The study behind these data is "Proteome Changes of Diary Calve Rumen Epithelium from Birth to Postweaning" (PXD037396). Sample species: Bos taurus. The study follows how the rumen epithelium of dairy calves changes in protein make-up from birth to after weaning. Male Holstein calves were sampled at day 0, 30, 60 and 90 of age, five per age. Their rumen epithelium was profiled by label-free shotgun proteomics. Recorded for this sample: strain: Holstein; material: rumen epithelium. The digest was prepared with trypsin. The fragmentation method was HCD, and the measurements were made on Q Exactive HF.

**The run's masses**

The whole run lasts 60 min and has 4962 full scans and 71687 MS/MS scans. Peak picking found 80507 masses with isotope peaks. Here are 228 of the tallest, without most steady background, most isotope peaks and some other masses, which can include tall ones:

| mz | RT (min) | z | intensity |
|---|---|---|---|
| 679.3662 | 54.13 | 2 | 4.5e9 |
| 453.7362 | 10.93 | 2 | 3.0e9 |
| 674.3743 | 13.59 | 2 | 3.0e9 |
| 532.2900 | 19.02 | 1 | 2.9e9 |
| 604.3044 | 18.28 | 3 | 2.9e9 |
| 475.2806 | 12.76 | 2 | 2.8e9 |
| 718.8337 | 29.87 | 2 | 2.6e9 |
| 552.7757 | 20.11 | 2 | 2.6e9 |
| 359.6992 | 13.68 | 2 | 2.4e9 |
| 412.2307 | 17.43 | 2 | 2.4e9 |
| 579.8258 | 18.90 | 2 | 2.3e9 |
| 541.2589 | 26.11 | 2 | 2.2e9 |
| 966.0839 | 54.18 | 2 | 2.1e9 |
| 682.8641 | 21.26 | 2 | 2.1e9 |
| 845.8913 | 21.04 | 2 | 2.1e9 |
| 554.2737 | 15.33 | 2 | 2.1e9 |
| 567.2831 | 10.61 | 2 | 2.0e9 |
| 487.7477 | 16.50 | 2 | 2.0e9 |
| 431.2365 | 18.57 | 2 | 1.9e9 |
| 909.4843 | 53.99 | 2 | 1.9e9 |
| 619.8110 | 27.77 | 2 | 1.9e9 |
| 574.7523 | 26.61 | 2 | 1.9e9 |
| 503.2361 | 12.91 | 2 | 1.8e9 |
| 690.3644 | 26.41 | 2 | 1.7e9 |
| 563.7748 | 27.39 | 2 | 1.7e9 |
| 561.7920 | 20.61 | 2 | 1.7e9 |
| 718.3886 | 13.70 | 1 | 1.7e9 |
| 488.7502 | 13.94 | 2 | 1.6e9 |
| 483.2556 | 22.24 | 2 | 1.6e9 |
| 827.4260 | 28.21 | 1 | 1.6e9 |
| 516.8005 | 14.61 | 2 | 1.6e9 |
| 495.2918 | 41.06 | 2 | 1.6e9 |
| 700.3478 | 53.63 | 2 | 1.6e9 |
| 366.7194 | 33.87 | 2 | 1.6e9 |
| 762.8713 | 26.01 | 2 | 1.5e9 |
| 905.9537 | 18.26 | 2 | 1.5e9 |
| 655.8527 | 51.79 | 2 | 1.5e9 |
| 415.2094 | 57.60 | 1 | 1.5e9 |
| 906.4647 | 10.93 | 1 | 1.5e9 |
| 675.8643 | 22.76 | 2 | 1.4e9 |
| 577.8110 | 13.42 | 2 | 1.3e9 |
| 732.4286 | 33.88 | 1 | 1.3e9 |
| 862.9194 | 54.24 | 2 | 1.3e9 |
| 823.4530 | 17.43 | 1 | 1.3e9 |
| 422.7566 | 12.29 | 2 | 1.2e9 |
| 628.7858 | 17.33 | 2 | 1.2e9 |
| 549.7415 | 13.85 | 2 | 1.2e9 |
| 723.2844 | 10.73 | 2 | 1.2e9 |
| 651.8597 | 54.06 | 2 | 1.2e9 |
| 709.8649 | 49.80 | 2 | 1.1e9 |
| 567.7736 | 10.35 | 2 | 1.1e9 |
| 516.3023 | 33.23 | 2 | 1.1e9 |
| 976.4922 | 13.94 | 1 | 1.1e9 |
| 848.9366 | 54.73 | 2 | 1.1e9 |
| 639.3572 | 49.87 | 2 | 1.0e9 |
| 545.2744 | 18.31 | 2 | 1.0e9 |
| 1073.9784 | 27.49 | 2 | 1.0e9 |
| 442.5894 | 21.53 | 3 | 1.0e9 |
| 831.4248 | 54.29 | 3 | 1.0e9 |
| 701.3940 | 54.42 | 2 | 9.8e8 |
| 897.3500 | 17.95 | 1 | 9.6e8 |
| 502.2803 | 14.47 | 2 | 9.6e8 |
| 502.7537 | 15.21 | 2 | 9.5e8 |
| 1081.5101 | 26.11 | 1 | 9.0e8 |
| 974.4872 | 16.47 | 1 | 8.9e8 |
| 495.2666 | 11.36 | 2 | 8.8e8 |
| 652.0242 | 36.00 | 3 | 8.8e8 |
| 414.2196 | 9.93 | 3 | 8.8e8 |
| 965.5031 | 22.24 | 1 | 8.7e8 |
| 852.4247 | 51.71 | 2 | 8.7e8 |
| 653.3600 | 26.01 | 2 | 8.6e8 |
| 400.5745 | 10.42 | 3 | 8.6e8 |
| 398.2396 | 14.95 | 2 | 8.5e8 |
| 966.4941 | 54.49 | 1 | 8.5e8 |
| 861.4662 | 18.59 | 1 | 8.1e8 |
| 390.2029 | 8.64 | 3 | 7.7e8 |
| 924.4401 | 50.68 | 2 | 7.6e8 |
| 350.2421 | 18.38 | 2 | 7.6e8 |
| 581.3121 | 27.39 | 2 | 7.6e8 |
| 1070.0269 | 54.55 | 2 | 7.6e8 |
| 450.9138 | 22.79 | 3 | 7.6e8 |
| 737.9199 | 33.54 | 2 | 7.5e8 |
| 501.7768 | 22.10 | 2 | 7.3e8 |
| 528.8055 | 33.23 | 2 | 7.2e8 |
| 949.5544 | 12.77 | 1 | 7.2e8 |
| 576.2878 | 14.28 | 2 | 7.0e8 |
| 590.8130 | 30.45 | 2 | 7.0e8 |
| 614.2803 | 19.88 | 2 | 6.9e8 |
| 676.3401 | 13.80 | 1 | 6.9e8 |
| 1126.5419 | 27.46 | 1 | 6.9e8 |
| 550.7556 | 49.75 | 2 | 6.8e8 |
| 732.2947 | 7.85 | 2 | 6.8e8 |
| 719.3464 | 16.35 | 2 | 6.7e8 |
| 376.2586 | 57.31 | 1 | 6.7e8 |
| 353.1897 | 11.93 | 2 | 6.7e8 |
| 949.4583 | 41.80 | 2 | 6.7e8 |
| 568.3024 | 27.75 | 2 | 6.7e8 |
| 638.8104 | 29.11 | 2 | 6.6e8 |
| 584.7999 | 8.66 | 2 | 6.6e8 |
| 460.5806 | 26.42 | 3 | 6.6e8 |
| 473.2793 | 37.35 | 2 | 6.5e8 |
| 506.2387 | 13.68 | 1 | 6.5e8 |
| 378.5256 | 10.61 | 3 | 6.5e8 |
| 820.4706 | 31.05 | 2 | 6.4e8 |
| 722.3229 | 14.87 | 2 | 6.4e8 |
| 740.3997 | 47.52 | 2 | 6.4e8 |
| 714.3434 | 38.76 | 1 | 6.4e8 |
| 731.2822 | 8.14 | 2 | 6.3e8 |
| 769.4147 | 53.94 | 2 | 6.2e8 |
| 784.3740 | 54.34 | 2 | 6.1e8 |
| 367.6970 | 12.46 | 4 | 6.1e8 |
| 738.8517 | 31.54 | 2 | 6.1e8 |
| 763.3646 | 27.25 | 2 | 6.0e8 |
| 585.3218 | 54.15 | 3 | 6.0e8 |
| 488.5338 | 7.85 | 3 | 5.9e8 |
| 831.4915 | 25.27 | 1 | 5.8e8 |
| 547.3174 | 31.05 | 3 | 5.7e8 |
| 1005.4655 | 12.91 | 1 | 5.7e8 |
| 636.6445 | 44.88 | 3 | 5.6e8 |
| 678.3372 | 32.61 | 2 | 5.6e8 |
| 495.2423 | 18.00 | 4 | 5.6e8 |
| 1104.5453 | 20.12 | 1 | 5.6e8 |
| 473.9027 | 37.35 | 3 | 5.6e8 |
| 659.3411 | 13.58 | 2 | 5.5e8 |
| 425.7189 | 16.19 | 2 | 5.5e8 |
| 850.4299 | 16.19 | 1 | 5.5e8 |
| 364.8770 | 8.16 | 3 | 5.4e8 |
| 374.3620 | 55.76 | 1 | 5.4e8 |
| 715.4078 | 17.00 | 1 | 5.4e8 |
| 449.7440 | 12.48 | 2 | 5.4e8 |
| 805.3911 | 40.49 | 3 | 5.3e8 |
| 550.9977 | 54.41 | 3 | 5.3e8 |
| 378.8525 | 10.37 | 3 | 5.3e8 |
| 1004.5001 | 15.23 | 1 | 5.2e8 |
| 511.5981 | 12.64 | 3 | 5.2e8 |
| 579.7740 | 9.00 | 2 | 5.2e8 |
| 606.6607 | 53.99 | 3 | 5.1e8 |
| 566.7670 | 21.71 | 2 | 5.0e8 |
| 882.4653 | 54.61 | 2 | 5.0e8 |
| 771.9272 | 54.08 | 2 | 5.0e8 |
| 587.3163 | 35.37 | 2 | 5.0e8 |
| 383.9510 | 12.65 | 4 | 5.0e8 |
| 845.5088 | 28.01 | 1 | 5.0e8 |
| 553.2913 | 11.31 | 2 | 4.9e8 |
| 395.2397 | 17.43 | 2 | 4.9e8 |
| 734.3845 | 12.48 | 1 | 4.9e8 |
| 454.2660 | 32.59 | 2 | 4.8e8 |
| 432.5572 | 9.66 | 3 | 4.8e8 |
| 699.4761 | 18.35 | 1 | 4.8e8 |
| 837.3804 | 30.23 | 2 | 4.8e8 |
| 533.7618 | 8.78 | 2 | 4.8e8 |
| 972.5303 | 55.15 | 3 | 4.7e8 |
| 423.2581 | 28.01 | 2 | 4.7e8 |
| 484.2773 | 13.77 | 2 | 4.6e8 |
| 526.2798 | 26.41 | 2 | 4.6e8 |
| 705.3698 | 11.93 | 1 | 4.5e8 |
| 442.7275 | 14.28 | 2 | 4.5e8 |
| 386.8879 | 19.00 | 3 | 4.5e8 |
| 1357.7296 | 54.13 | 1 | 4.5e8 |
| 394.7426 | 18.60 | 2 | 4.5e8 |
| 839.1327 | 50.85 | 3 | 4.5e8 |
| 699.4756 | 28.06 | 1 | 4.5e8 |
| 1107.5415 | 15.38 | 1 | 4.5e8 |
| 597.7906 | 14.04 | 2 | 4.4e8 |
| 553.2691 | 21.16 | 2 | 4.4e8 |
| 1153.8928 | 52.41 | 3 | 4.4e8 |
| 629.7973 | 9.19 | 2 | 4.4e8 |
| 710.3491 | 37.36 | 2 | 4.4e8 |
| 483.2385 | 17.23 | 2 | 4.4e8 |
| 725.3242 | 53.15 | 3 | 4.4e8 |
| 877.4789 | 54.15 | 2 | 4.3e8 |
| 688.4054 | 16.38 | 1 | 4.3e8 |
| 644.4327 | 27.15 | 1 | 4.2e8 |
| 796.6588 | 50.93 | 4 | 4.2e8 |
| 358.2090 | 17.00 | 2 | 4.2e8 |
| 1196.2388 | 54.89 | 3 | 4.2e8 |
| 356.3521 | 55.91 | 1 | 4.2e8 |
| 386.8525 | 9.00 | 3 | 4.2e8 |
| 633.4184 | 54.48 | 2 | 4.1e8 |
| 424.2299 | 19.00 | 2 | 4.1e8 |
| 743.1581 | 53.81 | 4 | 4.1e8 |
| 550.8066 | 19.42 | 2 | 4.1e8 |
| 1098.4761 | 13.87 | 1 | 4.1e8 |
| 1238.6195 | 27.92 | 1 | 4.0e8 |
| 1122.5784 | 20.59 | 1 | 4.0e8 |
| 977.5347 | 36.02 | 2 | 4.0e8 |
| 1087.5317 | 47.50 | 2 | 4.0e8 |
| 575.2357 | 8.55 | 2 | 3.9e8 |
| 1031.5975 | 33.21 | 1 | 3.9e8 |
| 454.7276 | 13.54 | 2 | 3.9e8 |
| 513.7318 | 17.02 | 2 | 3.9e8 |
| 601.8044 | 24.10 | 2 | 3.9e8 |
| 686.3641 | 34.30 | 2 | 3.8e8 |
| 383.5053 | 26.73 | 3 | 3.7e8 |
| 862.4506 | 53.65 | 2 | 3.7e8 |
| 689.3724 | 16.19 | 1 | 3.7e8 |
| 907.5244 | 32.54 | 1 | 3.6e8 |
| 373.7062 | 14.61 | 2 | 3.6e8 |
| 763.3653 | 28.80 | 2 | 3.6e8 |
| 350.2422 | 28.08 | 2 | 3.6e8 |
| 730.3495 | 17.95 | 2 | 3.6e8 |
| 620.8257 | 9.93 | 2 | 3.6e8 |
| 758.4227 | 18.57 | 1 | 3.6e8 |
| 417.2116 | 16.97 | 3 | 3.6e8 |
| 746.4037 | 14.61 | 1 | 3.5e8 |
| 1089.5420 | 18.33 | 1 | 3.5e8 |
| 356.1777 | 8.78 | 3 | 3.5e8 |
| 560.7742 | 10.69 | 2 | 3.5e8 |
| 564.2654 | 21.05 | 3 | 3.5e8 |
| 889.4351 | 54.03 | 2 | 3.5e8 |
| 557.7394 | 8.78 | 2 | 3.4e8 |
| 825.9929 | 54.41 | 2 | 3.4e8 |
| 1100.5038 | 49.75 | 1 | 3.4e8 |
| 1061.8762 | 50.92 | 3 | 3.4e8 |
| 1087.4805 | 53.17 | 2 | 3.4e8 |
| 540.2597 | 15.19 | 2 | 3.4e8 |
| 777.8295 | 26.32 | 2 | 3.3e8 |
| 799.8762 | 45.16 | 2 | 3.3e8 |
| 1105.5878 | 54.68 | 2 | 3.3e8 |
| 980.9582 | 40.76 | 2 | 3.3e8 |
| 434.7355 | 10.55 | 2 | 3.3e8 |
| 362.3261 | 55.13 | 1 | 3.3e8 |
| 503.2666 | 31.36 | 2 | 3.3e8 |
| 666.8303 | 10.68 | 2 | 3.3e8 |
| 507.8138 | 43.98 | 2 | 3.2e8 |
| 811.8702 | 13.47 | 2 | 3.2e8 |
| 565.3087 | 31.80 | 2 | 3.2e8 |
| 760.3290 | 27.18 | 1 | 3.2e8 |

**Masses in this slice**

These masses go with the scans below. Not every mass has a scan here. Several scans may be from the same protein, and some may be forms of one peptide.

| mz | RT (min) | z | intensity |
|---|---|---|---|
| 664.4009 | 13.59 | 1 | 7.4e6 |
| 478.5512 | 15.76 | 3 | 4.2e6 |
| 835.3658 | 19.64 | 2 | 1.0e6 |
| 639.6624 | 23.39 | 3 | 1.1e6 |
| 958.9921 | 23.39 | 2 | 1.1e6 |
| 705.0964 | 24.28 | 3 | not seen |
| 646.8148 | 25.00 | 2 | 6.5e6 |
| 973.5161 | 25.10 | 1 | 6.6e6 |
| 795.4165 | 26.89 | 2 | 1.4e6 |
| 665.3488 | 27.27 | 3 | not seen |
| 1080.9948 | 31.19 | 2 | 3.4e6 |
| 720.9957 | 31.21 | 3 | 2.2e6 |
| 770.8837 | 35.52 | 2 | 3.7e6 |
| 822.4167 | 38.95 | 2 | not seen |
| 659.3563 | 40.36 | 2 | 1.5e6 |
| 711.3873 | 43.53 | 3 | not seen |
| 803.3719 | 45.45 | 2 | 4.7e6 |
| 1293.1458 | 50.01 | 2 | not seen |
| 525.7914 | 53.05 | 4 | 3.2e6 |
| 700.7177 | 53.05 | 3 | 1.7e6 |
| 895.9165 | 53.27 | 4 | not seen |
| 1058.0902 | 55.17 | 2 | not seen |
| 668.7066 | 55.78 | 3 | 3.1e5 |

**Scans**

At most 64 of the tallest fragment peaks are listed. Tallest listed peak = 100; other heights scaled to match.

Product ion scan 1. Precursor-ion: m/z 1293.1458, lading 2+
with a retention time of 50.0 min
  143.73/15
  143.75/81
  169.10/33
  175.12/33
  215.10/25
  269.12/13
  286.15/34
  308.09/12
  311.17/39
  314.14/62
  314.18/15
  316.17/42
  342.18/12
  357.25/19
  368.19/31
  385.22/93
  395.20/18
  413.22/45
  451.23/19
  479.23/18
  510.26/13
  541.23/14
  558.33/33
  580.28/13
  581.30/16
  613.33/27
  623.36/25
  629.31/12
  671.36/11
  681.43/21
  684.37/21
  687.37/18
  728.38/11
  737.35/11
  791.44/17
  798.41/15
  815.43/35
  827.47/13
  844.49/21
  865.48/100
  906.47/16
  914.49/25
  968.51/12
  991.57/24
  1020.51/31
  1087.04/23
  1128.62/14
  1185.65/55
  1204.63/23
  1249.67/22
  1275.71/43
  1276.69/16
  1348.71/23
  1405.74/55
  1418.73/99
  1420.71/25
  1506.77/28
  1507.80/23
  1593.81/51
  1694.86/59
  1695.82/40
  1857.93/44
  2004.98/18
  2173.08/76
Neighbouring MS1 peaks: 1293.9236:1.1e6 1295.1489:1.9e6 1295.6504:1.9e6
Marked peaks:
y3 357.25
y6 558.33
y7 687.37
y8 815.43
y9 914.49
y11 1128.62
y12 1185.65
y13 1348.71
y14 1405.74
y15 1506.77
y16 1593.81
y17 1694.86
y18 1857.93
y19 2004.98
y21 2173.08
y21^2+ 1087.04
b5 314.14
b6 413.22
b7 510.26
b8 581.30
b9 728.38
y8-17 798.41
b6-18 395.20
a6 385.22
PAF internal 316.17
PAFY internal 479.23
PAFYT internal 580.28
Proposed sequence: AGGAGVPAFYTSTGYGTLVQEGGSPIK
Reliability: 99%
Protein: Succinyl-CoA:3-ketoacid-coenzyme A transferase (OXCT1, A0A3Q1LIX4)

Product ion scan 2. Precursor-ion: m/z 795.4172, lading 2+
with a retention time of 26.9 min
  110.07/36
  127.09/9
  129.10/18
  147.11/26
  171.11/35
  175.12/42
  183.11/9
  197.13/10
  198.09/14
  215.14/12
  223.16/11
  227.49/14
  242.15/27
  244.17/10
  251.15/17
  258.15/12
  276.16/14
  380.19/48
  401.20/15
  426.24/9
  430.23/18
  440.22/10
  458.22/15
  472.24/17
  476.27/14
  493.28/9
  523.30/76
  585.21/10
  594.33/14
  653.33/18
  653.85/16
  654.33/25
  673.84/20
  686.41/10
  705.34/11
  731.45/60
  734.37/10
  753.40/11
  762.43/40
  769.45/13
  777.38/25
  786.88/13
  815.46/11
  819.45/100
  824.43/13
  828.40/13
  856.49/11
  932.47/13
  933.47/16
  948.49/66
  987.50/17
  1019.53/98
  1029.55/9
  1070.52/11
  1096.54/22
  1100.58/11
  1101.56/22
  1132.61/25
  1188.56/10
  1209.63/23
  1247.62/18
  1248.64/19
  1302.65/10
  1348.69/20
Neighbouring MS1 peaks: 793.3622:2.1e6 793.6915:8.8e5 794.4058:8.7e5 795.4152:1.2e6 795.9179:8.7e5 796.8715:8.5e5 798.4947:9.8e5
Marked peaks:
y1 175.12
y4 426.24
y5 523.30
y6 594.33
y8 762.43
y9 819.45
y10 948.49
y11 1019.53
y12 1132.61
y13 1247.62
y14 1348.69
b2 171.11
b3 242.15
b5 458.22
b9 828.40
b5-18 440.22
a5 430.23
ATDL internal 401.20
Proposed sequence: AVATDLAEGPAAPGPPR
Reliability: 99%
Protein: Zinc transporter ZIP11 (SLC39A11, Q2YDD4)

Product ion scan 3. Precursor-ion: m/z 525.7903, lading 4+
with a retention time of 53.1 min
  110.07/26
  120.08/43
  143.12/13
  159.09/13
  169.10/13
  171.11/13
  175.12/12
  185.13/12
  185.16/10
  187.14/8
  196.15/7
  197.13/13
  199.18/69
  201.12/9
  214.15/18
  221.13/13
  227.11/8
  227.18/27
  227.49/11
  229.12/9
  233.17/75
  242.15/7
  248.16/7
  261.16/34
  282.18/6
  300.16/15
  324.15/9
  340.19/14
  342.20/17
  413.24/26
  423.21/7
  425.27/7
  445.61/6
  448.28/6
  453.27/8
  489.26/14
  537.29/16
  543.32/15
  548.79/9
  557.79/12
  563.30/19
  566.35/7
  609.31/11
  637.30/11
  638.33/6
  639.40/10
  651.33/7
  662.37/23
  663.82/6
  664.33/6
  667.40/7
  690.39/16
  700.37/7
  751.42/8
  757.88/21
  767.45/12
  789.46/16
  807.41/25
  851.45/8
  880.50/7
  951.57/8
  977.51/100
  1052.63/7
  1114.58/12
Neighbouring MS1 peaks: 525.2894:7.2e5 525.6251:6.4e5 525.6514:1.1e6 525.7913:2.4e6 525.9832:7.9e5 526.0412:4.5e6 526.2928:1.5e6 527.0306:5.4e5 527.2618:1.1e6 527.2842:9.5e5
Marked peaks:
y1 175.12
y4 537.29
y5 638.33
y6 751.42
y8 977.51
y8^2+ 489.26
y9 1114.58
y9^2+ 557.79
y11^2+ 700.37
y12^2+ 757.88
y13^2+ 807.41
b2 227.18
y3-17 423.21
y9-18^2+ 548.79
a2 199.18
IF-28 internal 233.17
IF internal 261.16
WH internal 324.15
imm. H 110.07
imm. F 120.08
imm. W 159.09
Proposed sequence: LIFIVDVWHPELTPHQR
Reliability: 99%
Protein: Aspartyl/asparaginyl beta-hydroxylase (ASPH, Q28056)
Further peaks fit a co-eluting peptide: IPELLASGMVDSLTK (3+, m/z 525.29): b3 340.19, y4 448.28, b4 453.27, y5 563.30, b5 566.35, y6 662.37

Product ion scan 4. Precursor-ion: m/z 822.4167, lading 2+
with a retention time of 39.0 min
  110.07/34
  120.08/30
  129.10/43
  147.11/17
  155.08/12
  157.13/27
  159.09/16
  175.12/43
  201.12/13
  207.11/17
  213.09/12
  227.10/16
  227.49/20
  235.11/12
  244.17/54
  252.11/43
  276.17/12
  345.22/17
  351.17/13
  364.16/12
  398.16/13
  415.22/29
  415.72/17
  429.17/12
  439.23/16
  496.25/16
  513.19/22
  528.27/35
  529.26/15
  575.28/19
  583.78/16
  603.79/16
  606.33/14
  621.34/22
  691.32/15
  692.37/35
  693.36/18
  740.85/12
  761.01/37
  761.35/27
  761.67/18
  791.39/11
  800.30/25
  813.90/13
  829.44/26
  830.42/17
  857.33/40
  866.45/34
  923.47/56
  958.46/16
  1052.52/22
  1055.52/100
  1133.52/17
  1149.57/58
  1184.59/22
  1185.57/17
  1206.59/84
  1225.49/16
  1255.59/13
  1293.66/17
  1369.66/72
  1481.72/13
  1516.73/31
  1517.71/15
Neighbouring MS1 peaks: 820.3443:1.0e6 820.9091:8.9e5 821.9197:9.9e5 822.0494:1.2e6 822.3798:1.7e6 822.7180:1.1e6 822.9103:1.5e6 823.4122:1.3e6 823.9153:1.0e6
Marked peaks: none
Proposed sequence: not identified

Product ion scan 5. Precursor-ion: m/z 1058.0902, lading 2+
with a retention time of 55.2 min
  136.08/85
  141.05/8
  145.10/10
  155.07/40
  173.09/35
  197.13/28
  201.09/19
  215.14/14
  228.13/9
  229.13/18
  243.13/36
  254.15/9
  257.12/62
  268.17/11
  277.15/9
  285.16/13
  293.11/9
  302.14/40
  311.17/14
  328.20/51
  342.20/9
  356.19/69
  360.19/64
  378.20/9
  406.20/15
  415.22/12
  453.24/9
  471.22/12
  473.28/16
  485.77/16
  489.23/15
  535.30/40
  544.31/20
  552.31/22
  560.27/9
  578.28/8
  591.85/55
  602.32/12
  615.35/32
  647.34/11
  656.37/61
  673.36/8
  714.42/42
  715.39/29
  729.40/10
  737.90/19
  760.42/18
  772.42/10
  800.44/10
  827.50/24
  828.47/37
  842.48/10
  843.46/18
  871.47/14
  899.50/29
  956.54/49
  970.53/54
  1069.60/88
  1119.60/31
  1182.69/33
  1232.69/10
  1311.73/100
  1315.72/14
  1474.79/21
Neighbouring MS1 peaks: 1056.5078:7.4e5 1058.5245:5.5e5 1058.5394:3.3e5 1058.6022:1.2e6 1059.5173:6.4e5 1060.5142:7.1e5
Marked peaks:
y13^2+ 772.42
b3 342.20
b7 828.47
b10 1182.69
b10^2+ 591.85
b11 1311.73
b11^2+ 656.37
b17^2+ 970.53
Proposed sequence: VLETKWALLQEQGSRTVR via the M+1 peak
Reliability: 40%

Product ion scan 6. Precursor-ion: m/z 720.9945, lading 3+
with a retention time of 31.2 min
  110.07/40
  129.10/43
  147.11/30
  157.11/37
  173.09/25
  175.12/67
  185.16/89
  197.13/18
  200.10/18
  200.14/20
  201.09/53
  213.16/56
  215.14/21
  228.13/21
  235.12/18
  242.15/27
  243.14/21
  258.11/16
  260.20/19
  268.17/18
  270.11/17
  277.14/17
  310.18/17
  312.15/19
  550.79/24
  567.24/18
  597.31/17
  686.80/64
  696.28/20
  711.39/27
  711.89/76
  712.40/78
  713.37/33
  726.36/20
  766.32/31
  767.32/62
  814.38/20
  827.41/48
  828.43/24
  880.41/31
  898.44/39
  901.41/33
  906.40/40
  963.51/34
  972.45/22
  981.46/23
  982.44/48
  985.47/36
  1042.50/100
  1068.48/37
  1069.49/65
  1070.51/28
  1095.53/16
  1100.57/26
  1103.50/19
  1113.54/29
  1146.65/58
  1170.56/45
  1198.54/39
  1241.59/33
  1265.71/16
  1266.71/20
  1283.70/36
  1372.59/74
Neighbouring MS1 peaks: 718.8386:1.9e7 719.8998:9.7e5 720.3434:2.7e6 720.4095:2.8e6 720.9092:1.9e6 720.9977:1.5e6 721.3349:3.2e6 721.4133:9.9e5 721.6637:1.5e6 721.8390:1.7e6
Marked peaks:
y1 147.11
y2 260.20
y7 814.38
y8 901.41
y9 972.45
y10 1103.50
y13 1372.59
y13^2+ 686.80
b2 213.16
y1-18 129.10
a2 185.16
PGD internal 270.11
imm. H 110.07
Proposed sequence: VLESLSC(cam)PGDMASGHC(cam)AELK
Reliability: 90%
Protein: GDH/6PGL endoplasmic bifunctional protein (SPSB1, A0AAA9SPV0)

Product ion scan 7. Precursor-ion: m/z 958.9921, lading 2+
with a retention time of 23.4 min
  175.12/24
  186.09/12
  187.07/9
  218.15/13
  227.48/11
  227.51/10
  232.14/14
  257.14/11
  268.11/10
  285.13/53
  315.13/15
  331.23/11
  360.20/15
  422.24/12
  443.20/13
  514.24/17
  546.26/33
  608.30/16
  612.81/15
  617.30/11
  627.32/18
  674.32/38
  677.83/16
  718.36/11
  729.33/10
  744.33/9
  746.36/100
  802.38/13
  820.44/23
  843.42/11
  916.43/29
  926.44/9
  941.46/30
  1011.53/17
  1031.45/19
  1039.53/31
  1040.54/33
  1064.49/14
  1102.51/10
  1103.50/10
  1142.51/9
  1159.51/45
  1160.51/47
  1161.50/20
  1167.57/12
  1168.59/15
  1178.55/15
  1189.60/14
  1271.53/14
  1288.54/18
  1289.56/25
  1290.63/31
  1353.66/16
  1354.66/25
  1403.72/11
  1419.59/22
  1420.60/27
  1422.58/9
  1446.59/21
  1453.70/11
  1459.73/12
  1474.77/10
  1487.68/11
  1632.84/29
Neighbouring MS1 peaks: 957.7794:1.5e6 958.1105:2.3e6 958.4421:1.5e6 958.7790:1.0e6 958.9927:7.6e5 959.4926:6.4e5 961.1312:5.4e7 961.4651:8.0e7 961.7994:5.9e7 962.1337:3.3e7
Marked peaks:
y2 218.15
y3 331.23
y11 1189.60
y12 1290.63
y13 1403.72
y14 1474.77
y16 1632.84
b2 285.13
b4 443.20
b5 514.24
b6 627.32
b14 1487.68
b14^2+ 744.33
a2 257.14
EQG internal 315.13
Proposed sequence: FHGTALTSTEQGQEVIAK
Reliability: 90%
Protein: GDH/6PGL endoplasmic bifunctional protein (SPSB1, A0AAA9SPV0)

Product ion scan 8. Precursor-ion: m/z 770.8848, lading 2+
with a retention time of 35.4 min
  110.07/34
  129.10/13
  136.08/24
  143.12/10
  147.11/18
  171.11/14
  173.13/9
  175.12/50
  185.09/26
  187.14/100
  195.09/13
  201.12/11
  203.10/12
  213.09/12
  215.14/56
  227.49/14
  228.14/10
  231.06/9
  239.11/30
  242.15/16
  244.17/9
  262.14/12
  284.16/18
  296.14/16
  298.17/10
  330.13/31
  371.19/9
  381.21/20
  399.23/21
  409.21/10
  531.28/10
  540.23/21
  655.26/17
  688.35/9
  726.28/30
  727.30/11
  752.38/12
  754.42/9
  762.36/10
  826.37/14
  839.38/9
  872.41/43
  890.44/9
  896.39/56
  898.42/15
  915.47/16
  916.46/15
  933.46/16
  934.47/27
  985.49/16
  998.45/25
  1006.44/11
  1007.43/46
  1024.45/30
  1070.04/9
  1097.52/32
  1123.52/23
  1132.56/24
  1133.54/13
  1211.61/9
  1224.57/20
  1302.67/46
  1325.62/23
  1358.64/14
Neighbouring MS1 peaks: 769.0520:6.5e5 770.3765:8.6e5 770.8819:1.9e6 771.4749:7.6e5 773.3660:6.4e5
Marked peaks:
y1 175.12
y4 531.28
y7 872.41
y8 985.49
y9 1132.56
y11 1302.67
b2 239.11
b3 296.14
b4 409.21
imm. H 110.07
Proposed sequence: THGLFLPEDENLR
Reliability: 90%
Protein: Aspartyl/asparaginyl beta-hydroxylase (ASPH, Q28056)

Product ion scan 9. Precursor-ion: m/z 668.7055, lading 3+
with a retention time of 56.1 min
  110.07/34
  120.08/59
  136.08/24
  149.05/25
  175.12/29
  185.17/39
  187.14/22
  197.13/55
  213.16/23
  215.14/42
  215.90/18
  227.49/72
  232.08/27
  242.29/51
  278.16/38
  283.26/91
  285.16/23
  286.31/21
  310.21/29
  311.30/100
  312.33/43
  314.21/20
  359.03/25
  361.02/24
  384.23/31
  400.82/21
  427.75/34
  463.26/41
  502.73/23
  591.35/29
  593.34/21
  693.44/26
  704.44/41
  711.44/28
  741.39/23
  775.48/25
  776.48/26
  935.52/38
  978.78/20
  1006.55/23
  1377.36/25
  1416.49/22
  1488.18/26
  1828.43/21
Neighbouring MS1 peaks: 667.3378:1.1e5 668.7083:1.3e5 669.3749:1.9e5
Marked peaks:
y2 278.16
y5 591.35
y6 704.44
y7 775.48
y8 935.52
y9 1006.55
b2 215.14
b8 711.44
b2-18 197.13
b3-18 310.21
b8-18 693.44
a2 187.14
GVGA internal 285.16
TIV internal 314.21
Proposed sequence: ITIVGVGAVGMAC(cam)AISILMK
Reliability: 90%
Protein: L-lactate dehydrogenase A chain (LDHA, P19858)

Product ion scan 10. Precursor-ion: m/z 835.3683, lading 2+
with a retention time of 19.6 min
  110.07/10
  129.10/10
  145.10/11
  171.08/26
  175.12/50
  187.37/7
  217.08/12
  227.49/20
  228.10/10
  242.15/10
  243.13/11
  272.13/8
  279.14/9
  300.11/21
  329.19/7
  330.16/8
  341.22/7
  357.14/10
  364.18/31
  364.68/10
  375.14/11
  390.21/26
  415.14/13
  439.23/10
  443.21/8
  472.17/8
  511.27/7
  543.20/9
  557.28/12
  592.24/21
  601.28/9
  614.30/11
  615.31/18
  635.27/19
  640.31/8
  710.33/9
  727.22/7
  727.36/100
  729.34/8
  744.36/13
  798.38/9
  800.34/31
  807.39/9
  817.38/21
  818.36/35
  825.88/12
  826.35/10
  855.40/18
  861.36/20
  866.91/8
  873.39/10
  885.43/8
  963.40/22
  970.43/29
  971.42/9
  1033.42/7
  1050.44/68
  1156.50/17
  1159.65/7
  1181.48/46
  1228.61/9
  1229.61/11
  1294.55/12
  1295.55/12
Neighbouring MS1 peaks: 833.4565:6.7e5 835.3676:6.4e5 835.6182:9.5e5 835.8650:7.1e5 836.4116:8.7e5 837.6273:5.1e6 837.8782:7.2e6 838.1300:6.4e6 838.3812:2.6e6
Marked peaks:
y1 175.12
y4 511.27
y5 640.31
y6 800.34
y7 963.40
y8 1050.44
y9 1181.48
y10 1294.55
b4 375.14
y8-17 1033.42
b3-18 228.10
b4-18 357.14
p-17^2+ 826.35
SEL internal 330.16
imm. H 110.07
y10 M+1 1295.55
Proposed sequence: ASSELMSYC(cam)EQHAR via the M+1 peak
Reliability: 90%

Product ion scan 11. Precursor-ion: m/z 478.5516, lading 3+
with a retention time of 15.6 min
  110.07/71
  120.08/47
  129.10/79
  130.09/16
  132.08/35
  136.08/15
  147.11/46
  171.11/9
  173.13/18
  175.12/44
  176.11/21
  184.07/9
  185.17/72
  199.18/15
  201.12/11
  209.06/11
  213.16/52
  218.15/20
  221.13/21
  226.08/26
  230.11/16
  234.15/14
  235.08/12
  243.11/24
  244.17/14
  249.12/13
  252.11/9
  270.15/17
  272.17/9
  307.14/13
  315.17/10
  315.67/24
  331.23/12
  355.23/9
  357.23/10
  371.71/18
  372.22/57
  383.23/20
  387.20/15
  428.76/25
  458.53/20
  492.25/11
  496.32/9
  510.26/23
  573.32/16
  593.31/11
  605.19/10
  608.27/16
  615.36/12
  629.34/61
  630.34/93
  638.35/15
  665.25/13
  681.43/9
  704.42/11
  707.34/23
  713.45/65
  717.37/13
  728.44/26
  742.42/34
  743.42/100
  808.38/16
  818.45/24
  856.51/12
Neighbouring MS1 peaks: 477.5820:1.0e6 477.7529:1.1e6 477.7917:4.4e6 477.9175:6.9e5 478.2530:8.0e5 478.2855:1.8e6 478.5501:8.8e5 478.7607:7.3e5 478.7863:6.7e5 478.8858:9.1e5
Marked peaks: none
Proposed sequence: no confident match

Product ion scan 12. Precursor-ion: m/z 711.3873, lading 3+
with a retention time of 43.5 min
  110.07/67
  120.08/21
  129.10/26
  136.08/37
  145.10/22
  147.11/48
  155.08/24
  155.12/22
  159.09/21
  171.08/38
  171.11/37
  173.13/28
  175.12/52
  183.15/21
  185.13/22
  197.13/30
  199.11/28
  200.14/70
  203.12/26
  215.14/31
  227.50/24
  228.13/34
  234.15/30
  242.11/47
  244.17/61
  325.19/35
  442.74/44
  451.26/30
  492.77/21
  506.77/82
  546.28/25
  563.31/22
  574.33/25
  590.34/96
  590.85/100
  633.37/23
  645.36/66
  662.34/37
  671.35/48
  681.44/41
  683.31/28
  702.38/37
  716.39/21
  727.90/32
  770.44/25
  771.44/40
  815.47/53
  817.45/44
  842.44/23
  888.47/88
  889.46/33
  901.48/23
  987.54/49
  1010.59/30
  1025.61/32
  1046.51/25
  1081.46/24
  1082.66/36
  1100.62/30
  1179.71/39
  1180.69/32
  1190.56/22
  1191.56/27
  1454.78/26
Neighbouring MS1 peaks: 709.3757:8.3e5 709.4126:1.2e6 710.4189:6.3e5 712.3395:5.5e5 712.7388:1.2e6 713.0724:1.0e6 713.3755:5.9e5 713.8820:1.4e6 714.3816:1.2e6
Marked peaks:
y1 175.12
y4 546.28
y5 645.36
y6 716.39
y7 817.45
y8 888.47
y9 987.54
y10 1100.62
b2-18 155.08
a2 145.10
imm. H 110.07
imm. Y 136.08
Proposed sequence: TAPTTTGTSTLLVATAVHAYR
Reliability: 90%
Protein: peptidylprolyl isomerase (FKBP15, A0AAA9TG77)

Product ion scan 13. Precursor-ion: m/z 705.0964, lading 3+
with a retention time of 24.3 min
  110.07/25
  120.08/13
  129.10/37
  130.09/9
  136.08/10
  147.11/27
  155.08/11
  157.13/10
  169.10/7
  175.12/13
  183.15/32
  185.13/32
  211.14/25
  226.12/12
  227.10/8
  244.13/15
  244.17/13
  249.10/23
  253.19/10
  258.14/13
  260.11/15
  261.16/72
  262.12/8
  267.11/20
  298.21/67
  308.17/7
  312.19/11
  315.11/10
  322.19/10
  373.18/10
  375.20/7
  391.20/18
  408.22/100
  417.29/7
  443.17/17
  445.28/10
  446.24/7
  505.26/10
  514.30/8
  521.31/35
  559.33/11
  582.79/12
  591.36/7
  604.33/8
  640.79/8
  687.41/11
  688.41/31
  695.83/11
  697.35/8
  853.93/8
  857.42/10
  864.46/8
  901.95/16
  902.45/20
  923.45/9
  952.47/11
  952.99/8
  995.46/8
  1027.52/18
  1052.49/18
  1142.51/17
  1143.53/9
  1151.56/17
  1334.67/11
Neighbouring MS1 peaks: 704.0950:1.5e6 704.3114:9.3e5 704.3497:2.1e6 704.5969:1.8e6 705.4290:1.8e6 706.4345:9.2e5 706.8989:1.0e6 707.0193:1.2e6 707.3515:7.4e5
Marked peaks: none
Proposed sequence: none found

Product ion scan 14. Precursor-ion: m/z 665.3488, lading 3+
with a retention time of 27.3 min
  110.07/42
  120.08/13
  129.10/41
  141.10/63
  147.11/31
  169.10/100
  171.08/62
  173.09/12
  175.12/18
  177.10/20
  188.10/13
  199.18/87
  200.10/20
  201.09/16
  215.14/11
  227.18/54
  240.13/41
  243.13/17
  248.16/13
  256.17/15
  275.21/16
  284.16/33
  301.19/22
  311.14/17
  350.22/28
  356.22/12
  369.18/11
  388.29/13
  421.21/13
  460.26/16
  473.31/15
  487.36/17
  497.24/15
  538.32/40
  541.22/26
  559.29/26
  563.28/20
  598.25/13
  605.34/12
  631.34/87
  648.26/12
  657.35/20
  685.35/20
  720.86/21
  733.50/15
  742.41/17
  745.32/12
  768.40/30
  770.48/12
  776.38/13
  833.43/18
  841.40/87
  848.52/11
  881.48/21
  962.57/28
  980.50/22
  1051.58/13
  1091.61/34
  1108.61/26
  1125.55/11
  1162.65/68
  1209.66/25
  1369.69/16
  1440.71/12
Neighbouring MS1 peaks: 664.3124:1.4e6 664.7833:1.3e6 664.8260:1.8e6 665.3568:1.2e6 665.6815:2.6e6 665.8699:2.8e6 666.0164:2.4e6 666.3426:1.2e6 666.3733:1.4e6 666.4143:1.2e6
Marked peaks: none
Proposed sequence: none found

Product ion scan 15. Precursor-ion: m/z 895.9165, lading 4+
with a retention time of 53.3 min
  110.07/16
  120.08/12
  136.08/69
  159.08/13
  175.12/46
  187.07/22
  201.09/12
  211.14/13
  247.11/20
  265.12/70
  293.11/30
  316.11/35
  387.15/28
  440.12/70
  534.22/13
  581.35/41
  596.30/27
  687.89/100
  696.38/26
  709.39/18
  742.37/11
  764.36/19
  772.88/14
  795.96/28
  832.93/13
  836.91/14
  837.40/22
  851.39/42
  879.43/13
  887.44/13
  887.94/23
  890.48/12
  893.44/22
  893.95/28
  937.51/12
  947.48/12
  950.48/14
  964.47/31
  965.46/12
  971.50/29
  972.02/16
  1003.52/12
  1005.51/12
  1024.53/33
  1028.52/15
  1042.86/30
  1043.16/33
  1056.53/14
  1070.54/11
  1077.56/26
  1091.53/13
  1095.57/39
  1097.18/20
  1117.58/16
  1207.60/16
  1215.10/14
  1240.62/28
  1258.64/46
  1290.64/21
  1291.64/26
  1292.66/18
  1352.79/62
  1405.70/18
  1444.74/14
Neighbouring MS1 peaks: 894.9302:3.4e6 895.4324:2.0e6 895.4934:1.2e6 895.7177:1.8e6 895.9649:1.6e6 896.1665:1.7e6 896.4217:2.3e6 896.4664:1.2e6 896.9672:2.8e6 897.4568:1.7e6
Marked peaks:
y1 175.12
y5 581.35
y6 696.38
y14^2+ 836.91
y15^2+ 893.44
b2 293.11
y17-17^2+ 1005.51
a2 265.12
EAD internal 316.11
EADA internal 387.15
imm. H 110.07
imm. Y 136.08
y14^2+ M+1 837.40
y15^2+ M+1 893.95
Proposed sequence: EYYSEADASHC(cam)IQQILESVNHC(cam)HLN(deam)GIVHR
Reliability: 60%
Protein: Calcium/calmodulin-dependent protein kinase type II subunit delta (CAMK2D, Q2HJF7), if the peptide is right

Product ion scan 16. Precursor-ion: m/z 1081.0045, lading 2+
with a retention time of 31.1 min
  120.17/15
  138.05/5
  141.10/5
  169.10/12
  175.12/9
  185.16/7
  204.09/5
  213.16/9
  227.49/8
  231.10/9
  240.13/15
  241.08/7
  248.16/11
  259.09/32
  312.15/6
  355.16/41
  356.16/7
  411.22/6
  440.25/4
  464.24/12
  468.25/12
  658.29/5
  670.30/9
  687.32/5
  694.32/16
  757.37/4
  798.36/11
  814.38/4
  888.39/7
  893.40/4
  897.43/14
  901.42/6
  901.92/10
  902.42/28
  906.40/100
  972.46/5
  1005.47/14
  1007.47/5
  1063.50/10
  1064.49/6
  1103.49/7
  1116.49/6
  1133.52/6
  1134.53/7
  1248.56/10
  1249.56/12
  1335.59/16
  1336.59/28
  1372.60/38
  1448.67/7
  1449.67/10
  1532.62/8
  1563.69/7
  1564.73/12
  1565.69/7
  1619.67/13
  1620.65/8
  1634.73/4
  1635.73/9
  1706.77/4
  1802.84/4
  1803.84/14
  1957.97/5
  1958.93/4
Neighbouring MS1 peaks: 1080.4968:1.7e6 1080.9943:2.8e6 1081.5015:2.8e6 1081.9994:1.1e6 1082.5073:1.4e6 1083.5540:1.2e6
The same neutral mass as scan 6, in a different charge state and at about the same time. The peaks in common include scan 6's b2, y7, y8, y9, y10 and y13.
Marked peaks:
y6 757.37
y7 814.38
y8 901.42
y9 972.46
y10 1103.49
y13 1372.60
y14 1532.62
y15 1619.67
b2 213.16
b4-18 411.22
a2 185.16
Proposed sequence: VLESLSC(cam)PGDMASGHC(cam)AELK
Reliability: 90%
Protein: GDH/6PGL endoplasmic bifunctional protein (SPSB1, A0AAA9SPV0)
Further peaks fit a co-eluting peptide: EEVPAADLSDQVPDTESETK (2+, m/z 1080.49): y2 248.16, b2 259.09, y4 464.24, y8 906.40, y9 1005.47, y11 1248.56, y12 1335.59, y13 1448.67, y14 1563.69, y15 1634.73, y17 1802.84

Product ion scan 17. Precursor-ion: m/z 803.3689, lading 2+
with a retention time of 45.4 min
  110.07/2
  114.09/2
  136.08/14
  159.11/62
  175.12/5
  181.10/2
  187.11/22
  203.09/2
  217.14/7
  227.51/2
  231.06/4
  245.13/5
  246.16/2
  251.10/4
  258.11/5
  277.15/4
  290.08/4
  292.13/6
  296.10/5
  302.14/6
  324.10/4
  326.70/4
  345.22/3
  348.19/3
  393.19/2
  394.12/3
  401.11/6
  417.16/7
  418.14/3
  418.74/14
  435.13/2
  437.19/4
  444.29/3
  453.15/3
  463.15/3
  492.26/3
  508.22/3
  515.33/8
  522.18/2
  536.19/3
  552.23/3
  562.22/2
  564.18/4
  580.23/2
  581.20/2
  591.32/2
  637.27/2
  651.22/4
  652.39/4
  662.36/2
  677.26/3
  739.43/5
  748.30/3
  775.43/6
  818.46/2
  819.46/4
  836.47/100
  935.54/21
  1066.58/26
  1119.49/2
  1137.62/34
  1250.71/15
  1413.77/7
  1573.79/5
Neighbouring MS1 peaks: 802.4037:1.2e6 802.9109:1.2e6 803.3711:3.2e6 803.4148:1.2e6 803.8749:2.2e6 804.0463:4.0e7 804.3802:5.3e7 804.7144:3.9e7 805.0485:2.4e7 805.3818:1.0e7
Marked peaks:
y9 1119.49
b2 245.13
a2 217.14
imm. Y 136.08
Proposed sequence: MLLEFTDTSYEEK
Reliability: 60%
Protein: Glutathione S-transferase (GSTM3, Q2KIV8), if the peptide is right
Further peaks fit a co-eluting peptide: SVDDYQEC(cam)YLAMVPSHAVVAR (3+, m/z 804.04): y1 175.12, b2 187.11, y2 246.16, b3 302.14, y3 345.22, b4 417.16, y4 444.29, y5 515.33, b5 580.23, y6 652.39, y7 739.43, y8 836.47, y9 935.54, y10 1066.58, y11 1137.62, y12 1250.71, y13 1413.77, y14 1573.79

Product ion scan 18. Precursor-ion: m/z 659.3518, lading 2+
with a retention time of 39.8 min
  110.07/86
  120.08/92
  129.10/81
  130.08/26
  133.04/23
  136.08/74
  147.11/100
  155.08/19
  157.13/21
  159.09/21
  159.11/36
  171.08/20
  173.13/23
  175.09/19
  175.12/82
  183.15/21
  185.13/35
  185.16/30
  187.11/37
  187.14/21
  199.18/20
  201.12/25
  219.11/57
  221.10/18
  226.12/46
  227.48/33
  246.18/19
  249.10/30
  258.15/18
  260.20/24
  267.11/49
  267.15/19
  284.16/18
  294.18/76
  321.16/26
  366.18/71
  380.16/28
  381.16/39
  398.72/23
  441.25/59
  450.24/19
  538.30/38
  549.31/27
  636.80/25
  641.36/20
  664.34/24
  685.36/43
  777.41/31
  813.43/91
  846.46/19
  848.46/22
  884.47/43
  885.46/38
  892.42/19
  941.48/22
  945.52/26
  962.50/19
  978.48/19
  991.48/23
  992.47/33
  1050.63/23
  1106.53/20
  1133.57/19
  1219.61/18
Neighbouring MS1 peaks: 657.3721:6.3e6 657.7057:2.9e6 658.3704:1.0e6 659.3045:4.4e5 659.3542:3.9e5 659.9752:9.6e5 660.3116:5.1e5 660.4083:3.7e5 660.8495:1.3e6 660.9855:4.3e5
Marked peaks:
y1 175.12
y3 450.24
y4 549.31
y5 664.34
y6 777.41
y7 848.46
y8 962.50
y10 1133.57
b2 185.13
a2 157.13
imm. F 120.08
Proposed sequence: LAGNNALDVFQR
Reliability: 99%
Protein: Polyunsaturated fatty acid lipoxygenase ALOX15 (ALOX12, F1MFA8)

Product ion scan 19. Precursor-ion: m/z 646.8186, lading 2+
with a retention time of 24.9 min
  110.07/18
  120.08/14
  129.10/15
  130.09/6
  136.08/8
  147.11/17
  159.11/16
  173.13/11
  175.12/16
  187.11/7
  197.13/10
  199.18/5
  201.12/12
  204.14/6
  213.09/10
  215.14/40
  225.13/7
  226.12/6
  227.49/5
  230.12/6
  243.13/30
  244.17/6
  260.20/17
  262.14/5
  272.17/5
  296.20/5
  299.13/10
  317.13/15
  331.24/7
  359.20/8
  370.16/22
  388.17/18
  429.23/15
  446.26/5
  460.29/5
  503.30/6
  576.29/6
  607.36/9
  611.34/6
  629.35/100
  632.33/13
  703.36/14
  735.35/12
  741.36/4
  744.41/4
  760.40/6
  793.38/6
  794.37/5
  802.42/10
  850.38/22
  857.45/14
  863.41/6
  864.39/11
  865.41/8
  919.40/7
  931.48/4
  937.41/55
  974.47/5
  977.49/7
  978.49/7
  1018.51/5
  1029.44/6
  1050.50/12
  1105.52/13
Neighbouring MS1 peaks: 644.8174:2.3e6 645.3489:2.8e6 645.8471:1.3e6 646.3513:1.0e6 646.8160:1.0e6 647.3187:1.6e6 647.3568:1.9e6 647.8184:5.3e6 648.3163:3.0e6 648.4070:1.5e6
Marked peaks:
y1 175.12
y3 359.20
y5 632.33
y6 703.36
y7 802.42
y8 931.48
y9 1018.51
y10 1105.52
b2 187.11
a2 159.11
Proposed sequence: SVSSEVAC(cam)LPSR via the M+1 peak
Reliability: 90%
Protein: peptidylprolyl isomerase (FKBP15, A0AAA9TG77)

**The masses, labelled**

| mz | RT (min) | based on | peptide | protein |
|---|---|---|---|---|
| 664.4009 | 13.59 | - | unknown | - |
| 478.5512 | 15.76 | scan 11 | unknown | - |
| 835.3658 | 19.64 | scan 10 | ASSELMSYC(cam)EQHAR via the M+1 peak | - |
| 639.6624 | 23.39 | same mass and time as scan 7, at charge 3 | FHGTALTSTEQGQEVIAK | SPSB1 |
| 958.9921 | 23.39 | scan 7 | FHGTALTSTEQGQEVIAK | SPSB1 |
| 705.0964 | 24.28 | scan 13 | unknown | - |
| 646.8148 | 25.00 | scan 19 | SVSSEVAC(cam)LPSR via the M+1 peak | FKBP15 |
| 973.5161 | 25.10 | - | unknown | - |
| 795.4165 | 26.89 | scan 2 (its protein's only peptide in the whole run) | AVATDLAEGPAAPGPPR | SLC39A11 (rests on one peptide) |
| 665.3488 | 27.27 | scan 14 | unknown | - |
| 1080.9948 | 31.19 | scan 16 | VLESLSC(cam)PGDMASGHC(cam)AELK | SPSB1 |
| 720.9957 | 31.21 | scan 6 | VLESLSC(cam)PGDMASGHC(cam)AELK | SPSB1 |
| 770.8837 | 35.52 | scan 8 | THGLFLPEDENLR | ASPH |
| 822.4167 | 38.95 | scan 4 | unknown | - |
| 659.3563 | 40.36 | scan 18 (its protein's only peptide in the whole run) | LAGNNALDVFQR | ALOX12 (rests on one peptide) |
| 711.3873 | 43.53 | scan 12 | TAPTTTGTSTLLVATAVHAYR | FKBP15 |
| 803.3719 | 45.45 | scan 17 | MLLEFTDTSYEEK (uncertain) | GSTM3, if the peptide is right |
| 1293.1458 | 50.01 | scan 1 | AGGAGVPAFYTSTGYGTLVQEGGSPIK | OXCT1 |
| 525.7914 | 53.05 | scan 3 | LIFIVDVWHPELTPHQR | ASPH |
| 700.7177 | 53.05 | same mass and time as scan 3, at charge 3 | LIFIVDVWHPELTPHQR | ASPH |
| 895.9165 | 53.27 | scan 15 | EYYSEADASHC(cam)IQQILESVNHC(cam)HLN(deam)GIVHR (uncertain) | CAMK2D, if the peptide is right |
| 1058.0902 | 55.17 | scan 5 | VLETKWALLQEQGSRTVR via the M+1 peak (only a guess) | - |
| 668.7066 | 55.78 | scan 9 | ITIVGVGAVGMAC(cam)AISILMK | LDHA |

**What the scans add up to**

- Scans 3 and 8: 2 peptides of Aspartyl/asparaginyl beta-hydroxylase (ASPH, Q28056). These scans cover residues 604-616 and 732-748 of its 754 residues.
- Scans 6, 7 and 16: 2 peptides of GDH/6PGL endoplasmic bifunctional protein (SPSB1, A0AAA9SPV0). These scans cover residues 74-111 of its 804 residues.
- Scans 12 and 19: 2 peptides of peptidylprolyl isomerase (FKBP15, A0AAA9TG77). These scans cover residues 64-84 and 1016-1027 of its 1193 residues.